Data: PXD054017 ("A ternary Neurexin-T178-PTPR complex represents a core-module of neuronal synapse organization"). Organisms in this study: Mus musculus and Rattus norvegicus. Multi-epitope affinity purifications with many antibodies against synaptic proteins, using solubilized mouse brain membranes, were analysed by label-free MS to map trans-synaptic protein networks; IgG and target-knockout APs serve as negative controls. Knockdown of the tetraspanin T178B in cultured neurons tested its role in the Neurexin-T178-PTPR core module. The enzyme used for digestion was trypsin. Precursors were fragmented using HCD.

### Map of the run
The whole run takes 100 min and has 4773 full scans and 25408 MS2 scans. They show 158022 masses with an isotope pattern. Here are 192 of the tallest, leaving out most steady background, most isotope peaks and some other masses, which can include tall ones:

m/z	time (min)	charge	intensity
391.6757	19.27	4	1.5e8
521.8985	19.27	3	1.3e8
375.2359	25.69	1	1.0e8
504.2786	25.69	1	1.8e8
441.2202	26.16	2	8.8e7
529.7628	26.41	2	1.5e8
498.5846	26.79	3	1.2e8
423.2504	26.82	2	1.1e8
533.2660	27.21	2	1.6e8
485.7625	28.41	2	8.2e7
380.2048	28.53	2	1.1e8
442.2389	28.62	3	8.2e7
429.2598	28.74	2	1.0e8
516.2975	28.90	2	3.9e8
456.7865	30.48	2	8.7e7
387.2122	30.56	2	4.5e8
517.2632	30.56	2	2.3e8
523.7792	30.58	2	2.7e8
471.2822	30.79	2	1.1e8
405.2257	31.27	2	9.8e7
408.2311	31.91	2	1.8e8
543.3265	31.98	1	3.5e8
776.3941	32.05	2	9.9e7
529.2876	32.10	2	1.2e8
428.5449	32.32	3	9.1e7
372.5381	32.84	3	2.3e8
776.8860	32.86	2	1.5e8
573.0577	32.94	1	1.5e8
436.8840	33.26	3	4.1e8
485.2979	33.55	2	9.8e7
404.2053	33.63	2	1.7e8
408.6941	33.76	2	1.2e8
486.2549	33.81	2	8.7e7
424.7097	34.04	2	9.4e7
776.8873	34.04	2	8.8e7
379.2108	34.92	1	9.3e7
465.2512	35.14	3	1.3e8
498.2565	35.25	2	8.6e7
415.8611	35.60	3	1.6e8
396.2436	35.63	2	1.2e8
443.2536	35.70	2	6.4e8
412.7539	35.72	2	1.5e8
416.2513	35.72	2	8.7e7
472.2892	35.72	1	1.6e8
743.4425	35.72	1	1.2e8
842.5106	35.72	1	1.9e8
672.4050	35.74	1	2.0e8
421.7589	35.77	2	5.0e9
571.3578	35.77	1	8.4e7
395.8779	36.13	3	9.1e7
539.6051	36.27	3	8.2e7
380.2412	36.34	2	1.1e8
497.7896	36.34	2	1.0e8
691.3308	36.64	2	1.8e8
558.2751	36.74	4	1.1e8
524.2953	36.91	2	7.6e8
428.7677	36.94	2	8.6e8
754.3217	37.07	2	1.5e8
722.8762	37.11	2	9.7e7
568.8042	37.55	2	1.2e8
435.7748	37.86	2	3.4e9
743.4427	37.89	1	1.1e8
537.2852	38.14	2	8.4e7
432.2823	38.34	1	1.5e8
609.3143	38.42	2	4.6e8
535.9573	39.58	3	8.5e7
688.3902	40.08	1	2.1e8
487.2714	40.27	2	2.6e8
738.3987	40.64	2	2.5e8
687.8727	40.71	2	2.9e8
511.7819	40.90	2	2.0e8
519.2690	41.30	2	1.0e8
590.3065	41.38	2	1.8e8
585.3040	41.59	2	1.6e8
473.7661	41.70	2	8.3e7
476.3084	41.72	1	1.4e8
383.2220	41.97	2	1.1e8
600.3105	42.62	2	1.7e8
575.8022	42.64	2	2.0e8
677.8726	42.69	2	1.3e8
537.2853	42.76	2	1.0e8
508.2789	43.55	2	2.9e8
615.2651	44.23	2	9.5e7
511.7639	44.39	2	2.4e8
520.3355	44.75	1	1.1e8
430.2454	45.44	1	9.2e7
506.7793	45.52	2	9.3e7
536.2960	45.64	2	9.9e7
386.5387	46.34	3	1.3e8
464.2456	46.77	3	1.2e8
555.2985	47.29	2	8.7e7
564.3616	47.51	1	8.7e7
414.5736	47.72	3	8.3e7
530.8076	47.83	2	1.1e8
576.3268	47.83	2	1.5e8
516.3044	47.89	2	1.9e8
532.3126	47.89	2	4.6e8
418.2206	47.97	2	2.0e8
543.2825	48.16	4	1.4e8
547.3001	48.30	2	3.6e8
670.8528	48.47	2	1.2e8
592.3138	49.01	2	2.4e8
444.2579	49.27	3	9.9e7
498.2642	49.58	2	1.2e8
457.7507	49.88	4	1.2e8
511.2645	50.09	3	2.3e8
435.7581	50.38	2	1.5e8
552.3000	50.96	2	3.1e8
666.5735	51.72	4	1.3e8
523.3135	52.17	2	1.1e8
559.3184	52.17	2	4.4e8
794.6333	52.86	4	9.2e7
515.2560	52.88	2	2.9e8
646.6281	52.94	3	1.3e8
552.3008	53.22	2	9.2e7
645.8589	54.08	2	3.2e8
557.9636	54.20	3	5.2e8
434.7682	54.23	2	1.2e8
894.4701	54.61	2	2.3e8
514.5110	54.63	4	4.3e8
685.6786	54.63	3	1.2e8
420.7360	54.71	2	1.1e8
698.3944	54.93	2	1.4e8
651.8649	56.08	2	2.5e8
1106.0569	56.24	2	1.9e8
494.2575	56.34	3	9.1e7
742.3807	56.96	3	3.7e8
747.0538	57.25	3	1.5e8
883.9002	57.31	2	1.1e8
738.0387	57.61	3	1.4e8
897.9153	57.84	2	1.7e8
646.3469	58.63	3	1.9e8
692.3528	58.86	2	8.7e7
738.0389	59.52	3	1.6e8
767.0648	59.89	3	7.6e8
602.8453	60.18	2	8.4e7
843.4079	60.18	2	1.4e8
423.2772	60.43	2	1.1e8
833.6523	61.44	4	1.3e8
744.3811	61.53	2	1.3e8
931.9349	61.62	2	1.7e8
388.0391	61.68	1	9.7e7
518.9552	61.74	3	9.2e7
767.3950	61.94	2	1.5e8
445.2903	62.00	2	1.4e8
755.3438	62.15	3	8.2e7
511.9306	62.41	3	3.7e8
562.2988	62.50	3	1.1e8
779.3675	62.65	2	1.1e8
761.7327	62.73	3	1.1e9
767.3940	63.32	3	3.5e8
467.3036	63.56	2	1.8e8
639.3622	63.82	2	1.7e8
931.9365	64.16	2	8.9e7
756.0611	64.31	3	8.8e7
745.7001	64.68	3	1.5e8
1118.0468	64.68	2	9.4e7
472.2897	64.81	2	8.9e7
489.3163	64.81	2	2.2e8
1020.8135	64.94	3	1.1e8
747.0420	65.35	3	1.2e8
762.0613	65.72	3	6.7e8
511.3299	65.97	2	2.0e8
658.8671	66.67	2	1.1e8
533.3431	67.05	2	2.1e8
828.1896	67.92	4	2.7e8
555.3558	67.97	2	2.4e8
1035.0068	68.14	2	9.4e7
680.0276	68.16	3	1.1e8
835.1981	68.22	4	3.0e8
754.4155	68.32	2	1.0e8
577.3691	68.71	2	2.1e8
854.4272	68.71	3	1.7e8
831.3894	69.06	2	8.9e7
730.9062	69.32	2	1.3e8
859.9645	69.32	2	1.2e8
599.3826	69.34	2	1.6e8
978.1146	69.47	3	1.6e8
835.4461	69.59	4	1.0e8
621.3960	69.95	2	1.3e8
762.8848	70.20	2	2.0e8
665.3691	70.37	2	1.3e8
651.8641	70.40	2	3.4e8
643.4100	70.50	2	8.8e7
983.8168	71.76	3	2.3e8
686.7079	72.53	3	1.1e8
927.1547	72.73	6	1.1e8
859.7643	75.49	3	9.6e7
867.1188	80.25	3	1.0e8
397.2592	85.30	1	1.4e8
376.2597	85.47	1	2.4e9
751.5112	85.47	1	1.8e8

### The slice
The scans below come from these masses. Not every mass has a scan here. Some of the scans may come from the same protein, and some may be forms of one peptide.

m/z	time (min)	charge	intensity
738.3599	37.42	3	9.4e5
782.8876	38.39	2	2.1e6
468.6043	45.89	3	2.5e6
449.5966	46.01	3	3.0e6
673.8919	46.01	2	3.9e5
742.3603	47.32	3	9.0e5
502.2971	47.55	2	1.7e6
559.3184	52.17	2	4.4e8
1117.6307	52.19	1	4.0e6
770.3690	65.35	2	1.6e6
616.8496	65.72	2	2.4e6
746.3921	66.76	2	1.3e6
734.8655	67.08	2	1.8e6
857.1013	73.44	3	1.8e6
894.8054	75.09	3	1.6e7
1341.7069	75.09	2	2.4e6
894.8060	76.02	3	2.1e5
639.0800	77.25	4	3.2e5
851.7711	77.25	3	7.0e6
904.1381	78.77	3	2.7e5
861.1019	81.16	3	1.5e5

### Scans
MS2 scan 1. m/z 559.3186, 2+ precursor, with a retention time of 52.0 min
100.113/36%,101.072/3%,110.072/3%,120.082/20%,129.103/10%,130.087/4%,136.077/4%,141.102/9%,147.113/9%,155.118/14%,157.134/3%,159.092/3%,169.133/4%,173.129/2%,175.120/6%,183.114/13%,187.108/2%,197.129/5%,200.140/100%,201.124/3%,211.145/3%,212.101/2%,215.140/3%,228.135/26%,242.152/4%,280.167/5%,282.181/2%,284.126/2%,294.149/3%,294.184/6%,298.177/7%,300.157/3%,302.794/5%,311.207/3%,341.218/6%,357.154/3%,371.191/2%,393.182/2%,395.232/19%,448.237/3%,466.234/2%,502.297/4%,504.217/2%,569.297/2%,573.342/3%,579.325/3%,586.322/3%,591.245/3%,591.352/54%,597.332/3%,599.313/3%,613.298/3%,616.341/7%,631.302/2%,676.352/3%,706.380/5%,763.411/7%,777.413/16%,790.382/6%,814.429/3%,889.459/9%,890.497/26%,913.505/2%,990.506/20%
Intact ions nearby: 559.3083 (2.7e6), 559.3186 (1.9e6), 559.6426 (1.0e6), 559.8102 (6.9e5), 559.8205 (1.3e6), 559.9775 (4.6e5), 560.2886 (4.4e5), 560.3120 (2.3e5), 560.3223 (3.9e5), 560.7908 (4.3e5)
Interpreted peaks: y(1) = 147.113 | y(2) = 294.184 | y(3) = 395.232 | y(5) = 591.352 | y(6) = 706.380 | y(7) = 777.413 | y(8) = 890.497 | y(9)^2 = 502.297 | b(2) = 228.135 | b(3) = 341.218 | y(1)-H2O = 129.103 | y(1)-NH3 = 130.087 | y(5)-H2O = 573.342 | a(2) = 200.140 | int. PV-CO = 169.133 | int. VT-CO = 173.129 | int. VT-H2O = 183.114 | int. PV = 197.129 | int. VT = 201.124 | int. PVT-H2O = 280.167 | int. ADP = 284.126 | int. PVT = 298.177 | int. IAD = 300.157 | F immonium = 120.082
Candidate: NIIADPVTFK (firm)

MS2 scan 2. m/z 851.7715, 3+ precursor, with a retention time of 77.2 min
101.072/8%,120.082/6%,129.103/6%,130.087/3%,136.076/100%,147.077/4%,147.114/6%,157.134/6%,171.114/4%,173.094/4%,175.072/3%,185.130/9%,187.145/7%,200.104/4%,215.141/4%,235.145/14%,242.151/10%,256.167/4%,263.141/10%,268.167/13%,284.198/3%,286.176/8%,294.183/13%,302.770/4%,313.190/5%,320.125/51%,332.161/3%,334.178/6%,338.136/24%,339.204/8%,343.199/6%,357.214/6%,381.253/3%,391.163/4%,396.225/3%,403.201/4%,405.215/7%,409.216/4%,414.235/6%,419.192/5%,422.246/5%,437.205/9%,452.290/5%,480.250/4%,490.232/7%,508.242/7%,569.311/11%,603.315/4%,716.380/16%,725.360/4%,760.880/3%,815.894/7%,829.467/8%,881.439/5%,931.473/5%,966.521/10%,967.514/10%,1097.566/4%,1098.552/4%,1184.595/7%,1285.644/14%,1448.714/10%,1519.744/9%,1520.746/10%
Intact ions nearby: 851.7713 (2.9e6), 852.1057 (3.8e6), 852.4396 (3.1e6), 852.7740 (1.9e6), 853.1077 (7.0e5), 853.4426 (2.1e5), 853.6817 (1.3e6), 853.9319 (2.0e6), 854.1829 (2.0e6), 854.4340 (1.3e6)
Interpreted peaks: y(1) = 147.114 | y(2) = 294.183 | y(3) = 422.246 | y(4) = 569.311 | y(5) = 716.380 | y(6) = 829.467 | y(7) = 966.521 | y(8) = 1097.566 | y(9) = 1184.595 | y(10) = 1285.644 | y(11) = 1448.714 | y(12) = 1519.744 | y(15)^2 = 931.473 | b(2) = 175.072 | b(3) = 338.136 | b(4) = 437.205 | b(5) = 508.242 | y(1)-H2O = 129.103 | y(1)-NH3 = 130.087 | y(3)-NH3 = 405.215 | y(13)-NH3^2 = 815.894 | b(3)-H2O = 320.125 | b(4)-H2O = 419.192 | b(5)-H2O = 490.232 | b(6)-H2O = 603.315 | a(2) = 147.077 | a(5) = 480.250 | int. AL-CO = 157.134 | int. VA = 171.114 | int. AT = 173.094 | int. AL = 185.130 | int. TL-CO = 187.145 | int. QA = 200.104 | int. TL = 215.141 | int. YV-CO = 235.145 | int. LQ = 242.151 | int. ALA = 256.167 | int. YV = 263.141 | int. LAT-H2O = 268.167 | int. VAL = 284.198 | int. LAT = 286.176 | int. LQA = 313.190 | int. YVA = 334.178 | int. TLQ = 343.199 | int. ALAT = 357.214 | int. ATLQ = 414.235 | Q immonium = 101.072 | F immonium = 120.082 | Y immonium = 136.076 | y(12) isotope = 1520.746
Candidate: SSYVALATLQAYTSMHLFFQFK (firm)

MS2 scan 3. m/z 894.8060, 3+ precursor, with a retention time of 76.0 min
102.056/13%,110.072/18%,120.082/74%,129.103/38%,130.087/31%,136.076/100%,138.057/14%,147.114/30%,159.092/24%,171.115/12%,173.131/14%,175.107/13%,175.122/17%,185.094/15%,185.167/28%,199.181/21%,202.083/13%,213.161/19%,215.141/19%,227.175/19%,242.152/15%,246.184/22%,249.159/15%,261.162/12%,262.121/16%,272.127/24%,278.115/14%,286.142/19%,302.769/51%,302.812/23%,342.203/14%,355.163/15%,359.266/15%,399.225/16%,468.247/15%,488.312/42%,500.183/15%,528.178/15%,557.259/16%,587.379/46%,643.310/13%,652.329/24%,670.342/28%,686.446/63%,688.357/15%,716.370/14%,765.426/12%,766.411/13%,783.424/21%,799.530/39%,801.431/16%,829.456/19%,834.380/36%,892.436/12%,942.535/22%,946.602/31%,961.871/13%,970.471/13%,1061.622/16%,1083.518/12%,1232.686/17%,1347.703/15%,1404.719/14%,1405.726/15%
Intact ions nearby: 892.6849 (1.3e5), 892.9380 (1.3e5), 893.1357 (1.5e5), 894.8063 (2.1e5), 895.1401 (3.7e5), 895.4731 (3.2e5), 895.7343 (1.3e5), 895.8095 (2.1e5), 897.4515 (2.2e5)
Interpreted peaks: y(1) = 147.114 | y(2) = 246.184 | y(3) = 359.266 | y(4) = 488.312 | y(5) = 587.379 | y(6) = 686.446 | y(7) = 799.530 | y(8) = 946.602 | y(9) = 1061.622 | y(11) = 1232.686 | y(12) = 1347.703 | y(13) = 1404.719 | b(7) = 688.357 | b(8) = 801.431 | y(1)-H2O = 129.103 | y(1)-NH3 = 130.087 | b(2)-H2O = 185.094 | b(3)-H2O = 272.127 | b(6)-H2O = 557.259 | b(7)-H2O = 670.342 | b(8)-H2O = 783.424 | a(2) = 175.107 | int. GL = 171.115 | int. IV-CO = 185.167 | int. LI-CO = 199.181 | int. NS = 202.083 | int. IV = 213.161 | int. LI = 227.175 | int. FI = 261.162 | int. YN = 278.115 | int. LDG = 286.142 | int. VEL = 342.203 | int. LDGL = 399.225 | E immonium = 102.056 | F immonium = 120.082 | Y immonium = 136.076 | y(13) isotope = 1405.726
Candidate: TTSLDGLILYNSGDGNDFIVVELVK (firm)

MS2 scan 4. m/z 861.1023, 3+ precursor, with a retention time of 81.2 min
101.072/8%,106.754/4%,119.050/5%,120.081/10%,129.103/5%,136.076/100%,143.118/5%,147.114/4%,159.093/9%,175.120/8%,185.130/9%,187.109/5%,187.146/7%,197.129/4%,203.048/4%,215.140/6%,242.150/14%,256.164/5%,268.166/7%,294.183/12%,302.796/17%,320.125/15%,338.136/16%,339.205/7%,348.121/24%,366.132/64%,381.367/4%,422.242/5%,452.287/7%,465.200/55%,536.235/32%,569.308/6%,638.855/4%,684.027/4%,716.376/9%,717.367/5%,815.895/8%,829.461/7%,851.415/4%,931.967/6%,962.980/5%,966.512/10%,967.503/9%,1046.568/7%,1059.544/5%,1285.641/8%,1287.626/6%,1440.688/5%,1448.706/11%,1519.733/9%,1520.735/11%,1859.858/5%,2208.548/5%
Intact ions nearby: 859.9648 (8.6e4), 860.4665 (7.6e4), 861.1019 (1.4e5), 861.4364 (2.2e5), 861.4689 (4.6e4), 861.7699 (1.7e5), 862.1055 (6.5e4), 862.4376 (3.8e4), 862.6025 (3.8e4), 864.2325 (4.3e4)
Relative to scan 2, the neutral mass is about 27.99 Da heavier. The peaks in common include that scan's y(3), y(4), y(5), y(6), y(7), y(10), y(11) and y(12). Moved by the same mass: that scan's b(3) to 366.132, b(4) to 465.200, b(5) to 536.235.
Interpreted peaks: y(1) = 147.114 | y(2) = 294.183 | y(3) = 422.242 | y(4) = 569.308 | y(5) = 716.376 | y(6) = 829.461 | y(7) = 966.512 | y(10) = 1285.641 | y(11) = 1448.706 | y(12) = 1519.733 | b(3) = 366.132 | b(4) = 465.200 | b(5) = 536.235 | y(1)-H2O = 129.103 | y(13)-NH3^2 = 815.895 | b(3)-H2O = 348.121 | a(3) = 338.136 | int. AL = 185.130 | int. TL-CO = 187.146 | int. TL-H2O = 197.129 | int. TL = 215.140 | int. LQ = 242.150 | int. ALA = 256.164 | int. TSM = 320.125 | Q immonium = 101.072 | F immonium = 120.081 | Y immonium = 136.076 | y(12) isotope = 1520.735
Candidate: (+27.99)-SSYVALATLQAYTSMHLFFQFK (good)

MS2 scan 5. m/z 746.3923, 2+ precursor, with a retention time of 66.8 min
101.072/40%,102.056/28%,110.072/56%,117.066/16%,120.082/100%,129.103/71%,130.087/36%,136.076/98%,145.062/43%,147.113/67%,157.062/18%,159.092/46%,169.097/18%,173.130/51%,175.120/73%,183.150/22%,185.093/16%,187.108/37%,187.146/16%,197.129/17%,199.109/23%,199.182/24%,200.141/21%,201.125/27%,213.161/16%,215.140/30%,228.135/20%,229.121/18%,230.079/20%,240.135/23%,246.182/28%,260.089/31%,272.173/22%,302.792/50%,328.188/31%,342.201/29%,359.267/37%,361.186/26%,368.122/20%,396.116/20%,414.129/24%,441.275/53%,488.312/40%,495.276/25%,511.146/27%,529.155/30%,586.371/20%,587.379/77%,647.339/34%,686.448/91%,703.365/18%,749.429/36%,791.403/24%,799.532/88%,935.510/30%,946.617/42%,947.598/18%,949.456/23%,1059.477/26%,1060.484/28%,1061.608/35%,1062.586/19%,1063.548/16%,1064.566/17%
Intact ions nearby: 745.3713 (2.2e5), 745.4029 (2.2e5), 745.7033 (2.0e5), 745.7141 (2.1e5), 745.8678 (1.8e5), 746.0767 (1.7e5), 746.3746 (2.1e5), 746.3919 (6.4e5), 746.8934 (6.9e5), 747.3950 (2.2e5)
Relative to scan 3, this peptide measures about 1190.63 Da lighter. The peaks in common include that scan's y(1), y(2), y(3), y(4), y(5), y(6) and y(7).
Interpreted peaks: y(1) = 147.113 | y(2) = 246.182 | y(3) = 359.267 | y(4) = 488.312 | y(5) = 587.379 | y(6) = 686.448 | y(7) = 799.532 | b(2) = 145.062 | b(3) = 260.089 | y(1)-H2O = 129.103 | y(1)-NH3 = 130.087 | b(5)-NH3 = 414.129 | b(6)-NH3 = 529.155 | a(2) = 117.066 | int. GDG = 230.079 | int. VVE = 328.188 | int. VEL = 342.201 | int. IVVE = 441.275 | E immonium = 102.056 | F immonium = 120.082
Candidate: SGDGNDFIVVELVK (firm)

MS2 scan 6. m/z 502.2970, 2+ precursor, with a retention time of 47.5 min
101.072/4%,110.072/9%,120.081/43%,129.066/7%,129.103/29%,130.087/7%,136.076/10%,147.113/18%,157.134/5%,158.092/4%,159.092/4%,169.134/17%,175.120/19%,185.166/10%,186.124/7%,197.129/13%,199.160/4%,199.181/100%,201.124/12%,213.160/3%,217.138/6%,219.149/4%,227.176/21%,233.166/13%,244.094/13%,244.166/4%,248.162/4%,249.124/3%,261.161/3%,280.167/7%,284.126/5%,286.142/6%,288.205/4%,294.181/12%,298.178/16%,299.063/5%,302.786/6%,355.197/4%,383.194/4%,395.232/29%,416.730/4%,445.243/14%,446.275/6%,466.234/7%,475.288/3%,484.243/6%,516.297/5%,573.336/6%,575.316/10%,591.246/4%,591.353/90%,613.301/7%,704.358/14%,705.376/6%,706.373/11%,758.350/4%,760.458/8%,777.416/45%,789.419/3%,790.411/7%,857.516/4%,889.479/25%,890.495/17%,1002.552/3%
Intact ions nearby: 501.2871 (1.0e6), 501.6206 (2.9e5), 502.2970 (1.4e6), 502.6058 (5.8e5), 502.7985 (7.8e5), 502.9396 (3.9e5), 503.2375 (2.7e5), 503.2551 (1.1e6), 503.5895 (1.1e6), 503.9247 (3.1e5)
Relative to scan 1, the neutral mass is about 114.04 Da lighter. The peaks in common include scan 1's y(1), y(2), y(3), y(5), y(6), y(7) and y(8). Shifted by that mass: that scan's b(3) to 227.176 (b(2) here).
Interpreted peaks: y(1) = 147.113 | y(2) = 294.181 | y(3) = 395.232 | y(5) = 591.353 | y(6) = 706.373 | y(7) = 777.416 | y(8) = 890.495 | b(2) = 227.176 | y(1)-H2O = 129.103 | y(1)-NH3 = 130.087 | y(5)-H2O = 573.336 | a(2) = 199.181 | int. PV-CO = 169.134 | int. PV = 197.129 | int. VT = 201.124 | int. TF = 249.124 | int. PVT-H2O = 280.167 | int. ADP = 284.126 | int. PVT = 298.178 | int. ADPV = 383.194 | int. PVTF = 445.243 | F immonium = 120.081
Candidate: IIADPVTFK (firm)

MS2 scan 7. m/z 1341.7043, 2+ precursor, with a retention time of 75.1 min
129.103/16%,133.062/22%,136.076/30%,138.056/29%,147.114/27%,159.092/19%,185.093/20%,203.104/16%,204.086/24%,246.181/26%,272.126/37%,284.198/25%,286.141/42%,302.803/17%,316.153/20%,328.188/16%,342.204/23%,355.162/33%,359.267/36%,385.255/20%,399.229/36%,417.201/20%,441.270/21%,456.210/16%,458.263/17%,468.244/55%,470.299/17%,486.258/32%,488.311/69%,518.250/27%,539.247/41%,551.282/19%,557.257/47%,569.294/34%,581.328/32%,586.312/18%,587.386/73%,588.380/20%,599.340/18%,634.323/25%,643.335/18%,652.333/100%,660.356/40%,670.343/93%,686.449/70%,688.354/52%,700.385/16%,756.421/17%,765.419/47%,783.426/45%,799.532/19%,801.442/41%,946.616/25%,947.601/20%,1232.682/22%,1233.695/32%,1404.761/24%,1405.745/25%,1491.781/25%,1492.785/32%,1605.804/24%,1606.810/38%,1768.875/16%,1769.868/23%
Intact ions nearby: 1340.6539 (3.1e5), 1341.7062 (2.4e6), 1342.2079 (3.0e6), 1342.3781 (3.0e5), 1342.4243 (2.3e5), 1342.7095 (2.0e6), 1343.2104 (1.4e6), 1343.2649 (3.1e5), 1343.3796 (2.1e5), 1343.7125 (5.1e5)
Same neutral mass as scan 3, in a different charge state. Shared peaks include that scan's y(2), y(3), y(4), y(5), y(6), y(7), y(8) and y(11).
Interpreted peaks: y(1) = 147.114 | y(2) = 246.181 | y(3) = 359.267 | y(4) = 488.311 | y(5) = 587.386 | y(6) = 686.449 | y(7) = 799.532 | y(8) = 946.616 | y(11) = 1232.682 | y(13) = 1404.761 | y(14) = 1491.781 | y(15) = 1605.804 | y(16) = 1768.875 | b(2) = 203.104 | b(5) = 518.250 | b(7) = 688.354 | b(8) = 801.442 | y(1)-H2O = 129.103 | y(4)-H2O = 470.299 | b(2)-H2O = 185.093 | b(3)-H2O = 272.126 | b(6)-H2O = 557.257 | b(7)-H2O = 670.343 | b(8)-H2O = 783.426 | a(7) = 660.356 | int. GLI = 284.198 | int. LDG = 286.141 | int. SLD = 316.153 | int. VVE = 328.188 | int. VEL = 342.204 | int. LDGL = 399.229 | int. TSLD = 417.201 | int. IVVE = 441.270 | Y immonium = 136.076 | y(11) isotope = 1233.695 | y(14) isotope = 1492.785 | y(15) isotope = 1606.810 | y(16) isotope = 1769.868
Candidate: TTSLDGLILYNSGDGNDFIVVELVK (firm)

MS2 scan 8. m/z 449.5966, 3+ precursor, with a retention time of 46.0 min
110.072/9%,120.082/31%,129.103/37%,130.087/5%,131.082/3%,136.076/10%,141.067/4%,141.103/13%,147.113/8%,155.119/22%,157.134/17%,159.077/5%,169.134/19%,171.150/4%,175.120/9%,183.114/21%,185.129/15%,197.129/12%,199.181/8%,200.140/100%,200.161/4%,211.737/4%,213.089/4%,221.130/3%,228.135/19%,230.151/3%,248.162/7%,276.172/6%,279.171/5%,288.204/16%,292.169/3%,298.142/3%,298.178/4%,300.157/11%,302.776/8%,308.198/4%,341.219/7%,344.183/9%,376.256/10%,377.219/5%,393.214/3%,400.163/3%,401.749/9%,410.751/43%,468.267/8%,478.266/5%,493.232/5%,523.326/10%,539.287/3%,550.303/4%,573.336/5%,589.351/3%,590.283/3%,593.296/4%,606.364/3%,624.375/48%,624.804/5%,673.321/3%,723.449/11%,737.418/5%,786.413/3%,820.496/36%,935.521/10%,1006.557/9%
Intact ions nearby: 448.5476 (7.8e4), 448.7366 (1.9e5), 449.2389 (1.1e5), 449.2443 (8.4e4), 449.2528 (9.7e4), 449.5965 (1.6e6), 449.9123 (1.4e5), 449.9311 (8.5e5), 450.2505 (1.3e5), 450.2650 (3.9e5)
Against scan 1, the neutral mass is about 229.15 Da heavier. Shared peaks include that scan's b(2), b(3) and y(1). Moved by the same mass: scan 1's y(2) to 523.326 (y(4) here), y(3) to 624.375 (y(5) here), y(5) to 820.496 (y(7) here), y(6) to 935.521 (y(8) here), y(7) to 1006.557 (y(9) here).
Interpreted peaks: y(1) = 147.113 | y(2) = 248.162 | y(3) = 376.256 | y(4) = 523.326 | y(5) = 624.375 | y(6) = 723.449 | y(7) = 820.496 | y(7)^2 = 410.751 | y(8) = 935.521 | y(8)^2 = 468.267 | y(9) = 1006.557 | b(2) = 228.135 | b(3) = 341.219 | y(1)-H2O = 129.103 | y(1)-NH3 = 130.087 | y(2)-H2O = 230.151 | y(5)-H2O = 606.364 | y(7)-H2O^2 = 401.749 | a(2) = 200.140 | int. IA-CO = 157.134 | int. PV-CO = 169.134 | int. IA = 185.129 | int. PV = 197.129 | int. DP = 213.089 | int. FK = 276.172 | int. PVT = 298.178 | int. IAD = 300.157 | int. TFK = 377.219 | int. TFKT = 478.266 | F immonium = 120.082
Candidate: NIIADPVTFKTK (firm)

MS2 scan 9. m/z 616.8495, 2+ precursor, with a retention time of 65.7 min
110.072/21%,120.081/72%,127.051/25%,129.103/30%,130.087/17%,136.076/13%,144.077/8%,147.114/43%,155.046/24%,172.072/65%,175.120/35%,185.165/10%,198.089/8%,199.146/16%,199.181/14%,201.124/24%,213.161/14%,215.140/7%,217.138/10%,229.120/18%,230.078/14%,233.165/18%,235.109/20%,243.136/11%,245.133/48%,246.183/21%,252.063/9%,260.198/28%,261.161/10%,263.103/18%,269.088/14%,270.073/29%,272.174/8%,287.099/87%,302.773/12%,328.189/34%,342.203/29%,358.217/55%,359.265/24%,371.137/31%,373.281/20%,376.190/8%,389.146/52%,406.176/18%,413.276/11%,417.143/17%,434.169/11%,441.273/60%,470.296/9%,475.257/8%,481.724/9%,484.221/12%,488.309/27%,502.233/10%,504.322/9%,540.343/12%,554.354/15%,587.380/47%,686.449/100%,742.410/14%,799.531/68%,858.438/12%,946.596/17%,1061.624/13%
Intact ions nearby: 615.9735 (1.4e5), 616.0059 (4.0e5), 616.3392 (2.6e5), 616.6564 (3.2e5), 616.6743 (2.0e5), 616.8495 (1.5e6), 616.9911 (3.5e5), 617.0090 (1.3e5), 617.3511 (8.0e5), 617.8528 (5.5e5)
Against scan 5, this peptide measures about 259.09 Da lighter. The peaks in common include that scan's y(1), y(2), y(3), y(4), y(5), y(6) and y(7).
Interpreted peaks: y(1) = 147.114 | y(2) = 246.183 | y(3) = 359.265 | y(4) = 488.309 | y(5) = 587.380 | y(6) = 686.449 | y(7) = 799.531 | y(8) = 946.596 | y(9) = 1061.624 | b(2) = 172.072 | b(3) = 287.099 | b(4) = 434.169 | y(1)-H2O = 129.103 | y(1)-NH3 = 130.087 | y(4)-H2O = 470.296 | b(2)-NH3 = 155.046 | b(3)-H2O = 269.088 | b(3)-NH3 = 270.073 | b(4)-NH3 = 417.143 | a(2) = 144.077 | a(4) = 406.176 | int. IV-CO = 185.165 | int. VV = 199.146 | int. VE-CO = 201.124 | int. IV = 213.161 | int. EL-CO = 215.140 | int. VE = 229.120 | int. ND = 230.078 | int. FI-CO = 233.165 | int. DF-CO = 235.109 | int. EL = 243.136 | int. FI = 261.161 | int. DF = 263.103 | int. VVE = 328.189 | int. VEL = 342.203 | int. DFI = 376.190 | int. IVVE = 441.273 | int. DFIV = 475.257 | F immonium = 120.081
Candidate: GNDFIVVELVK (firm)

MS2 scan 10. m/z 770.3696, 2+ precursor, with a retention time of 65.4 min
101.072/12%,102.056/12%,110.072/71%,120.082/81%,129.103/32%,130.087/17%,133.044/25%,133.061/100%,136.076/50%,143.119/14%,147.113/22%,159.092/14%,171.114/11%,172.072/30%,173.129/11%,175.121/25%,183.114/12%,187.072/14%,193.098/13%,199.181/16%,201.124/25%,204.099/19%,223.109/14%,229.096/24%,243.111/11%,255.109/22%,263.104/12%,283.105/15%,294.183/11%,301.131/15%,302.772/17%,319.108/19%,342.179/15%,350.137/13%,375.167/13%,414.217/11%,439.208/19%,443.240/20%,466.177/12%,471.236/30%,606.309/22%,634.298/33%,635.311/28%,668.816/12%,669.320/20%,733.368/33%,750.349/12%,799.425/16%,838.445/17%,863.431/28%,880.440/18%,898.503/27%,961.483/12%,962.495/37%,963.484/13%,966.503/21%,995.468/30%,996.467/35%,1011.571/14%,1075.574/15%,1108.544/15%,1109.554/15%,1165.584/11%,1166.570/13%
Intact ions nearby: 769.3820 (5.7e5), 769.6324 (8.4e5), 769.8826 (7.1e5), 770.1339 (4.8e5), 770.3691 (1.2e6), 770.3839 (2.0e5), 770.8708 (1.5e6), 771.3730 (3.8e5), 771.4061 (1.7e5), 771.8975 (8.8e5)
Interpreted peaks: y(1) = 133.061 | y(2) = 204.099 | y(4) = 375.167 | b(4) = 471.236 | b(5) = 634.298 | b(6) = 733.368 | b(7) = 880.440 | b(8) = 995.468 | b(9) = 1108.544 | b(10) = 1165.584 | b(12)^2 = 668.816 | y(2)-NH3 = 187.072 | y(3)-H2O = 243.111 | a(2) = 193.098 | a(4) = 443.240 | a(5) = 606.309 | int. GNG = 229.096 | int. LGNG = 342.179 | int. YLH = 414.217 | H immonium = 110.072 | F immonium = 120.082 | Y immonium = 136.076 | b(8) isotope = 996.467 | b(9) isotope = 1109.554
Candidate: GYLHYVFDLGNGAN (firm)

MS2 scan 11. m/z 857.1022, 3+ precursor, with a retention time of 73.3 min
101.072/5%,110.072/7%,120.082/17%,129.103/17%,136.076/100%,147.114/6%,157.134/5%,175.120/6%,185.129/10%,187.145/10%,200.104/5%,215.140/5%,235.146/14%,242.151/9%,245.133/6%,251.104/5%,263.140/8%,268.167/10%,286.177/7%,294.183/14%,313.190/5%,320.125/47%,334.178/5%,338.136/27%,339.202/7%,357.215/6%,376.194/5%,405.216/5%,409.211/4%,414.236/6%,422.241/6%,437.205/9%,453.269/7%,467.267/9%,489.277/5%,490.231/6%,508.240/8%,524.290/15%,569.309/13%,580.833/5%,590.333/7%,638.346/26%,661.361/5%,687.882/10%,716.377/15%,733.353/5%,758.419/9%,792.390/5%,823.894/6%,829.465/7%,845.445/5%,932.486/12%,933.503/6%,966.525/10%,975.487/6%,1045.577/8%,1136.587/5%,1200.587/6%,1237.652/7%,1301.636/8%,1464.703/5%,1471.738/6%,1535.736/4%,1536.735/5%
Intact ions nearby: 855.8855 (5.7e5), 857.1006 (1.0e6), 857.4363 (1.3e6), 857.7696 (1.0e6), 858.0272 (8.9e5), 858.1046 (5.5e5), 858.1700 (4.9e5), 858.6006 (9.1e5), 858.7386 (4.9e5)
Relative to scan 2, the neutral mass is about 15.99 Da heavier. Recurring here: that scan's b(5), y(1), y(2), y(3), y(4), y(5), y(6) and y(7). Shifted by that mass: scan 2's y(9) to 1200.587, y(10) to 1301.636, y(11) to 1464.703, y(12) to 1535.736.
Interpreted peaks: y(1) = 147.114 | y(2) = 294.183 | y(3) = 422.241 | y(4) = 569.309 | y(5) = 716.377 | y(6) = 829.465 | y(7) = 966.525 | y(9) = 1200.587 | y(10) = 1301.636 | y(11) = 1464.703 | y(12) = 1535.736 | b(3) = 338.136 | b(4) = 437.205 | b(5) = 508.240 | y(1)-H2O = 129.103 | y(3)-NH3 = 405.216 | y(9)-CH4SO = 1136.587 | y(12)-CH4SO = 1471.738 | y(13)-NH3^2 = 823.894 | b(3)-H2O = 320.125 | b(5)-H2O = 490.231 | a(4) = 409.211 | int. AL-CO = 157.134 | int. AL = 185.129 | int. TL-CO = 187.145 | int. QA = 200.104 | int. TL = 215.140 | int. YV-CO = 235.146 | int. LQ = 242.151 | int. SY = 251.104 | int. YV = 263.140 | int. LAT-H2O = 268.167 | int. LAT = 286.177 | int. LQA = 313.190 | int. YVA = 334.178 | int. ALAT = 357.215 | int. ATLQ = 414.236 | Q immonium = 101.072 | H immonium = 110.072 | F immonium = 120.082 | Y immonium = 136.076 | y(12) isotope = 1536.735
Candidate: SSYVALATLQAYTSM(+15.99)HLFFQFK (firm)

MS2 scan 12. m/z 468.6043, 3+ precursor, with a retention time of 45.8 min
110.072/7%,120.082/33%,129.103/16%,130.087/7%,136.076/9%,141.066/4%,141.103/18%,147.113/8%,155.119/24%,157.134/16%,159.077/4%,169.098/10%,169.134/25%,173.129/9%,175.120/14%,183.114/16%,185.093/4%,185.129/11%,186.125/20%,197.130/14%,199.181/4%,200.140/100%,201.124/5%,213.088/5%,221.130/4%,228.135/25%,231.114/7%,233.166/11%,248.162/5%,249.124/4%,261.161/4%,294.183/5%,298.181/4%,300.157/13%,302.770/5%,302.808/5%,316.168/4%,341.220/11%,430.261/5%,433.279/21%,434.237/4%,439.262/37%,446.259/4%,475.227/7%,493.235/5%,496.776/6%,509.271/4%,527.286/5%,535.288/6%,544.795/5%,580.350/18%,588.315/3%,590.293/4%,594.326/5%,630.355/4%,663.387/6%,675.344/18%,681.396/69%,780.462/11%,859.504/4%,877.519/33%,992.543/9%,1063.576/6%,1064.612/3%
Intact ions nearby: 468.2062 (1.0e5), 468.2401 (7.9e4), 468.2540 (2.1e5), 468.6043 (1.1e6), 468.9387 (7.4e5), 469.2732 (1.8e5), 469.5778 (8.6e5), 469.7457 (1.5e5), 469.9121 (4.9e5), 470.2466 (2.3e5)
Compared with scan 8, the neutral mass is about 57.02 Da heavier. Recurring here: scan 8's b(2), b(3), y(1) and y(2). Shifted by that mass: that scan's y(3) to 433.279, y(4) to 580.350, y(5) to 681.396, y(6) to 780.462, y(7) to 877.519.
Interpreted peaks: y(1) = 147.113 | y(2) = 248.162 | y(3) = 433.279 | y(4) = 580.350 | y(5) = 681.396 | y(6) = 780.462 | y(7) = 877.519 | y(7)^2 = 439.262 | y(8) = 992.543 | y(8)^2 = 496.776 | y(9) = 1063.576 | b(2) = 228.135 | b(3) = 341.220 | b(5) = 527.286 | y(1)-H2O = 129.103 | y(1)-NH3 = 130.087 | y(5)-H2O = 663.387 | y(7)-H2O = 859.504 | y(7)-H2O^2 = 430.261 | b(5)-H2O = 509.271 | a(2) = 200.140 | int. IA-CO = 157.134 | int. PV-CO = 169.134 | int. VT-CO = 173.129 | int. VT-H2O = 183.114 | int. DP-CO = 185.093 | int. IA = 185.129 | int. PV = 197.130 | int. VT = 201.124 | int. DP = 213.088 | int. TF-CO = 221.130 | int. TF-H2O = 231.114 | int. TF = 249.124 | int. IAD = 300.157 | int. TFK(+57.02)T = 535.288 | F immonium = 120.082
Candidate: NIIADPVTFK(+57.02)TK (good)

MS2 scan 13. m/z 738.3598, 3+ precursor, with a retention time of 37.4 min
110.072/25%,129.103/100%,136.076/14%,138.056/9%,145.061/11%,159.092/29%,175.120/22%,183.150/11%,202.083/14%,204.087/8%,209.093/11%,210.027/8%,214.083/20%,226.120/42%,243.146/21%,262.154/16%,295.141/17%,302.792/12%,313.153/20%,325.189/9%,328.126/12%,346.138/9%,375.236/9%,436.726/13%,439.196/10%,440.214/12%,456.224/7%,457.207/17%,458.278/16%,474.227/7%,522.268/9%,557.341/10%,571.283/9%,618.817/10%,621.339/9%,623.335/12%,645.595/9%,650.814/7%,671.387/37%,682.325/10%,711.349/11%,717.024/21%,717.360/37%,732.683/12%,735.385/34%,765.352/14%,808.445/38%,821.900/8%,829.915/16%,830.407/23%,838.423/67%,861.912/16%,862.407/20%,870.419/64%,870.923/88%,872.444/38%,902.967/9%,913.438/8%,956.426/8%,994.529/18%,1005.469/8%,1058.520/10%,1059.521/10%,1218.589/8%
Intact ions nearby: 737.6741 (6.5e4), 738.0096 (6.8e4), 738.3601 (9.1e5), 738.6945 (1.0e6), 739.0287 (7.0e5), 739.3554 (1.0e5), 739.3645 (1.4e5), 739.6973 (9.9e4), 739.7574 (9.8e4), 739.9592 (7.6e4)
Interpreted peaks: y(1) = 175.120 | y(2) = 262.154 | y(3) = 375.236 | y(4) = 522.268 | y(5) = 621.339 | y(6) = 735.385 | y(7) = 872.444 | y(7)^2 = 436.726 | y(8) = 1058.520 | y(10)^2 = 650.814 | y(12)^2 = 765.352 | y(13)^2 = 821.900 | y(14)^2 = 870.419 | b(2) = 145.061 | b(4) = 346.138 | b(5) = 474.227 | b(6) = 571.283 | b(9) = 913.438 | y(5)-CH4SO = 557.341 | y(6)-CH4SO = 671.387 | y(6)-H2O = 717.360 | y(7)-CH4SO = 808.445 | y(8)-CH4SO = 994.529 | y(10)-CH4SO^2 = 618.817 | y(14)-CH4SO^2 = 838.423 | y(14)-NH3^2 = 861.912 | b(3)-H2O = 214.083 | b(4)-H2O = 328.126 | b(5)-H2O = 456.224 | b(5)-NH3 = 457.207 | precursor-CH4SO^3 = 717.024 | precursor-NH3^3 = 732.683 | int. PLN = 325.189 | int. PLND = 440.214 | H immonium = 110.072 | W immonium = 159.092 | y(14)-NH3^2 isotope = 862.407 | y(14)^2 isotope = 870.923 | y(8) isotope = 1059.521
Candidate: GSSNKPLNDNQWHNVM(+15.99)ISR (firm)

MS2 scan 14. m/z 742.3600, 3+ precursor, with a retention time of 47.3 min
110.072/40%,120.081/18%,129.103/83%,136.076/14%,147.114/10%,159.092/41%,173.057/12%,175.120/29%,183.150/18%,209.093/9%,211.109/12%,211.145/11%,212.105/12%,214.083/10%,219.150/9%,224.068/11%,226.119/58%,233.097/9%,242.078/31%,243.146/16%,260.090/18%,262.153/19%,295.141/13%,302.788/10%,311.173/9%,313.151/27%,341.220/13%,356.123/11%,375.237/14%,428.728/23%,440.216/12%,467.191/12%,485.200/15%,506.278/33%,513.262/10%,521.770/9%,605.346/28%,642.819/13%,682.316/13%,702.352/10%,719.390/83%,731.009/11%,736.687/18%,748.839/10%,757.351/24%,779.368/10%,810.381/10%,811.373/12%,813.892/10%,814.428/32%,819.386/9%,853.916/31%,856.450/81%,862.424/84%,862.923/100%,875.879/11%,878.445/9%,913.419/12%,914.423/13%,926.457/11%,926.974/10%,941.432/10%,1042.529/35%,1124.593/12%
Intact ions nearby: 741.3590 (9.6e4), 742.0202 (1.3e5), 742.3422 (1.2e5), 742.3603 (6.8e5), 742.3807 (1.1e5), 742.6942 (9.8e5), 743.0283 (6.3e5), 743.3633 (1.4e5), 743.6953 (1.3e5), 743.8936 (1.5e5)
Compared with scan 13, the neutral mass is about 12.00 Da heavier. Recurring here: scan 13's y(1), y(2) and y(3).
Interpreted peaks: y(1) = 175.120 | y(2) = 262.153 | y(3) = 375.237 | y(4) = 506.278 | y(5) = 605.346 | y(6) = 719.390 | y(7) = 856.450 | y(7)^2 = 428.728 | y(8) = 1042.529 | y(8)^2 = 521.770 | y(10)^2 = 642.819 | y(12)^2 = 757.351 | y(13)^2 = 813.892 | y(14)^2 = 862.424 | b(2) = 173.057 | b(3) = 260.090 | b(9) = 941.432 | y(12)-NH3^2 = 748.839 | y(14)-NH3^2 = 853.916 | b(3)-H2O = 242.078 | b(4)-H2O = 356.123 | b(5)-NH3 = 485.200 | precursor-NH3^3 = 736.687 | int. PL-CO = 183.150 | int. PL = 211.145 | int. NK = 243.146 | int. PLND = 440.216 | int. PLNDNQ = 682.316 | H immonium = 110.072 | W immonium = 159.092 | y(14)^2 isotope = 862.923
Candidate: (+27.99)-GSSNKPLNDNQWHNVMISR (good)

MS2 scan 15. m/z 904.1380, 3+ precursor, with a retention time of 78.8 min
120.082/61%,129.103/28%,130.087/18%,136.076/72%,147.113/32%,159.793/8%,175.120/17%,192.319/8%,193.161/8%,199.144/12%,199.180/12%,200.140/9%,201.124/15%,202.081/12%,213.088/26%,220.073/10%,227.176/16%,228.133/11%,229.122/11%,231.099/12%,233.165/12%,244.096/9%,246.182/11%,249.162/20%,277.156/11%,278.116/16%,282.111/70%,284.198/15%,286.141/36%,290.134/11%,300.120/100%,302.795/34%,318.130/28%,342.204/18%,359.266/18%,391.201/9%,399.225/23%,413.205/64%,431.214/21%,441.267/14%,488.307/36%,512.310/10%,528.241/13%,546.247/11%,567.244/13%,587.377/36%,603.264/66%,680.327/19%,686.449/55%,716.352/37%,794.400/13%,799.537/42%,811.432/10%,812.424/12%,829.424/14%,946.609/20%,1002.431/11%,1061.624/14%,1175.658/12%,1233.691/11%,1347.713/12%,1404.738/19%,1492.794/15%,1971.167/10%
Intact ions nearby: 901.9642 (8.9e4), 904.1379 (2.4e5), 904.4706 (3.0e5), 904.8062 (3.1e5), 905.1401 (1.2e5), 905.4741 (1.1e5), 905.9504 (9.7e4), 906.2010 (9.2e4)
Against scan 3, this peptide measures about 28.00 Da heavier. The peaks in common include that scan's y(4), y(5), y(6), y(7), y(8), y(9), y(12) and y(13). Moved by the same mass: that scan's b(7) to 716.352, b(8) to 829.424.
Interpreted peaks: y(1) = 147.113 | y(2) = 246.182 | y(3) = 359.266 | y(4) = 488.307 | y(5) = 587.377 | y(6) = 686.449 | y(7) = 799.537 | y(8) = 946.609 | y(9) = 1061.624 | y(10) = 1175.658 | y(12) = 1347.713 | y(13) = 1404.738 | b(2) = 231.099 | b(3) = 318.130 | b(4) = 431.214 | b(5) = 546.247 | b(6) = 603.264 | b(7) = 716.352 | b(8) = 829.424 | y(1)-H2O = 129.103 | y(1)-NH3 = 130.087 | y(15)-H2O^2 = 794.400 | b(2)-H2O = 213.088 | b(3)-H2O = 300.120 | b(4)-H2O = 413.205 | b(5)-H2O = 528.241 | b(8)-H2O = 811.432 | a(3) = 290.134 | int. VV = 199.144 | int. LI-CO = 199.180 | int. SL = 201.124 | int. NS = 202.081 | int. LI = 227.176 | int. LY-CO = 249.162 | int. LY = 277.156 | int. YN = 278.116 | int. GLI = 284.198 | int. LDG = 286.141 | int. VEL = 342.204 | int. LYN = 391.201 | int. LDGL = 399.225 | F immonium = 120.082 | Y immonium = 136.076
Candidate: (+27.99)-TTSLDGLILYNSGDGNDFIVVELVK (good)

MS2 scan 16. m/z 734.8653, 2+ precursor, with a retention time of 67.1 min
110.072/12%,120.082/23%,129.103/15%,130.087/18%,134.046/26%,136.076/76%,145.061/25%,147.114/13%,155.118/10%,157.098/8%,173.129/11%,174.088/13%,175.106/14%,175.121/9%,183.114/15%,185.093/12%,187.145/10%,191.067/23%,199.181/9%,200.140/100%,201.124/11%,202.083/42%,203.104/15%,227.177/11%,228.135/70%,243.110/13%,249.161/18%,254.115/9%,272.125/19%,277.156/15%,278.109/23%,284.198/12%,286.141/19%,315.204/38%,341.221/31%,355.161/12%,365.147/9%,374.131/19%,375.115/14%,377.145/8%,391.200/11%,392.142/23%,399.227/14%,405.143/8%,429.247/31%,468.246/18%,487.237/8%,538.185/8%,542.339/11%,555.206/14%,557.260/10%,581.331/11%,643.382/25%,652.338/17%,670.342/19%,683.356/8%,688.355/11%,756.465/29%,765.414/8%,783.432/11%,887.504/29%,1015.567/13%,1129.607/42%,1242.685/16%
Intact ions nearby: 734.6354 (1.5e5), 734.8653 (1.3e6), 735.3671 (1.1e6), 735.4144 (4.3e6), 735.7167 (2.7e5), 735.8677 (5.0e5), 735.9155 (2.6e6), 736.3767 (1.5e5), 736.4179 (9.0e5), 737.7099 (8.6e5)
Relative to scan 7, this peptide measures about 1213.68 Da lighter. The peaks in common include that scan's b(2) and b(7). Shifted by that mass: scan 7's y(16) to 555.206 (y(5) here).
Interpreted peaks: y(1) = 134.046 | y(2) = 191.067 | y(4) = 392.142 | y(5) = 555.206 | b(2) = 203.104 | b(7) = 688.355 | y(4)-H2O = 374.131 | y(4)-NH3 = 375.115 | y(5)-NH3 = 538.185 | b(2)-H2O = 185.093 | b(3)-H2O = 272.125 | b(6)-H2O = 557.260 | b(7)-H2O = 670.342 | b(8)-H2O = 783.432 | a(2) = 175.106 | int. GLI = 284.198 | int. LDG = 286.141 | int. YNS = 365.147 | int. LYN = 391.200 | int. LDGL = 399.227 | Y immonium = 136.076
Candidate: TTSLDGLILYNSGD (good)

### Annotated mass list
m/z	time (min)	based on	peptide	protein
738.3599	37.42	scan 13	GSSNKPLNDNQWHNVM(+15.99)ISR	Nrxn1
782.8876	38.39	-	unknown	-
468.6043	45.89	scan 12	NIIADPVTFK(+57.02)TK	Nrxn1 (or a close relative)
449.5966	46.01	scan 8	NIIADPVTFKTK	Nrxn1 (or a close relative)
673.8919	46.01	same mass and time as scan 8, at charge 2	NIIADPVTFKTK	Nrxn1 (or a close relative)
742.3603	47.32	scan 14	(+27.99)-GSSNKPLNDNQWHNVMISR	Nrxn1
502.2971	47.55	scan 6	IIADPVTFK	Nrxn1 (or a close relative)
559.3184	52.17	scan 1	NIIADPVTFK	Nrxn1 (or a close relative)
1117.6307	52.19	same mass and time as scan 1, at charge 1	NIIADPVTFK	Nrxn1 (or a close relative)
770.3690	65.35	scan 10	GYLHYVFDLGNGAN	Nrxn1
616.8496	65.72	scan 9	GNDFIVVELVK	Nrxn1
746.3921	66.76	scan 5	SGDGNDFIVVELVK	Nrxn1
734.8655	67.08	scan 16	TTSLDGLILYNSGD	Nrxn1
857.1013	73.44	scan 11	SSYVALATLQAYTSM(+15.99)HLFFQFK	Nrxn1
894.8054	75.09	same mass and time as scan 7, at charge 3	TTSLDGLILYNSGDGNDFIVVELVK	Nrxn1
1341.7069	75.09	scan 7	TTSLDGLILYNSGDGNDFIVVELVK	Nrxn1
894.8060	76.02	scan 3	TTSLDGLILYNSGDGNDFIVVELVK	Nrxn1
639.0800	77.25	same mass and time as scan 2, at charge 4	SSYVALATLQAYTSMHLFFQFK	Nrxn1
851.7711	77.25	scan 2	SSYVALATLQAYTSMHLFFQFK	Nrxn1
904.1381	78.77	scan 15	(+27.99)-TTSLDGLILYNSGDGNDFIVVELVK	Nrxn1
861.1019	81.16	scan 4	(+27.99)-SSYVALATLQAYTSMHLFFQFK	Nrxn1

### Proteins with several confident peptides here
- Scans 1, 2, 3, 4, 5, 6, 7, 8, 9, 10, 11, 12, 13, 14, 15 and 16: 10 peptides of Neurexin-1 (Nrxn1, Q63372, Rattus norvegicus). These scans cover residues 924-996 and 1000-1018 of its 1530 residues. 3 of the peptides could also come from a close relative.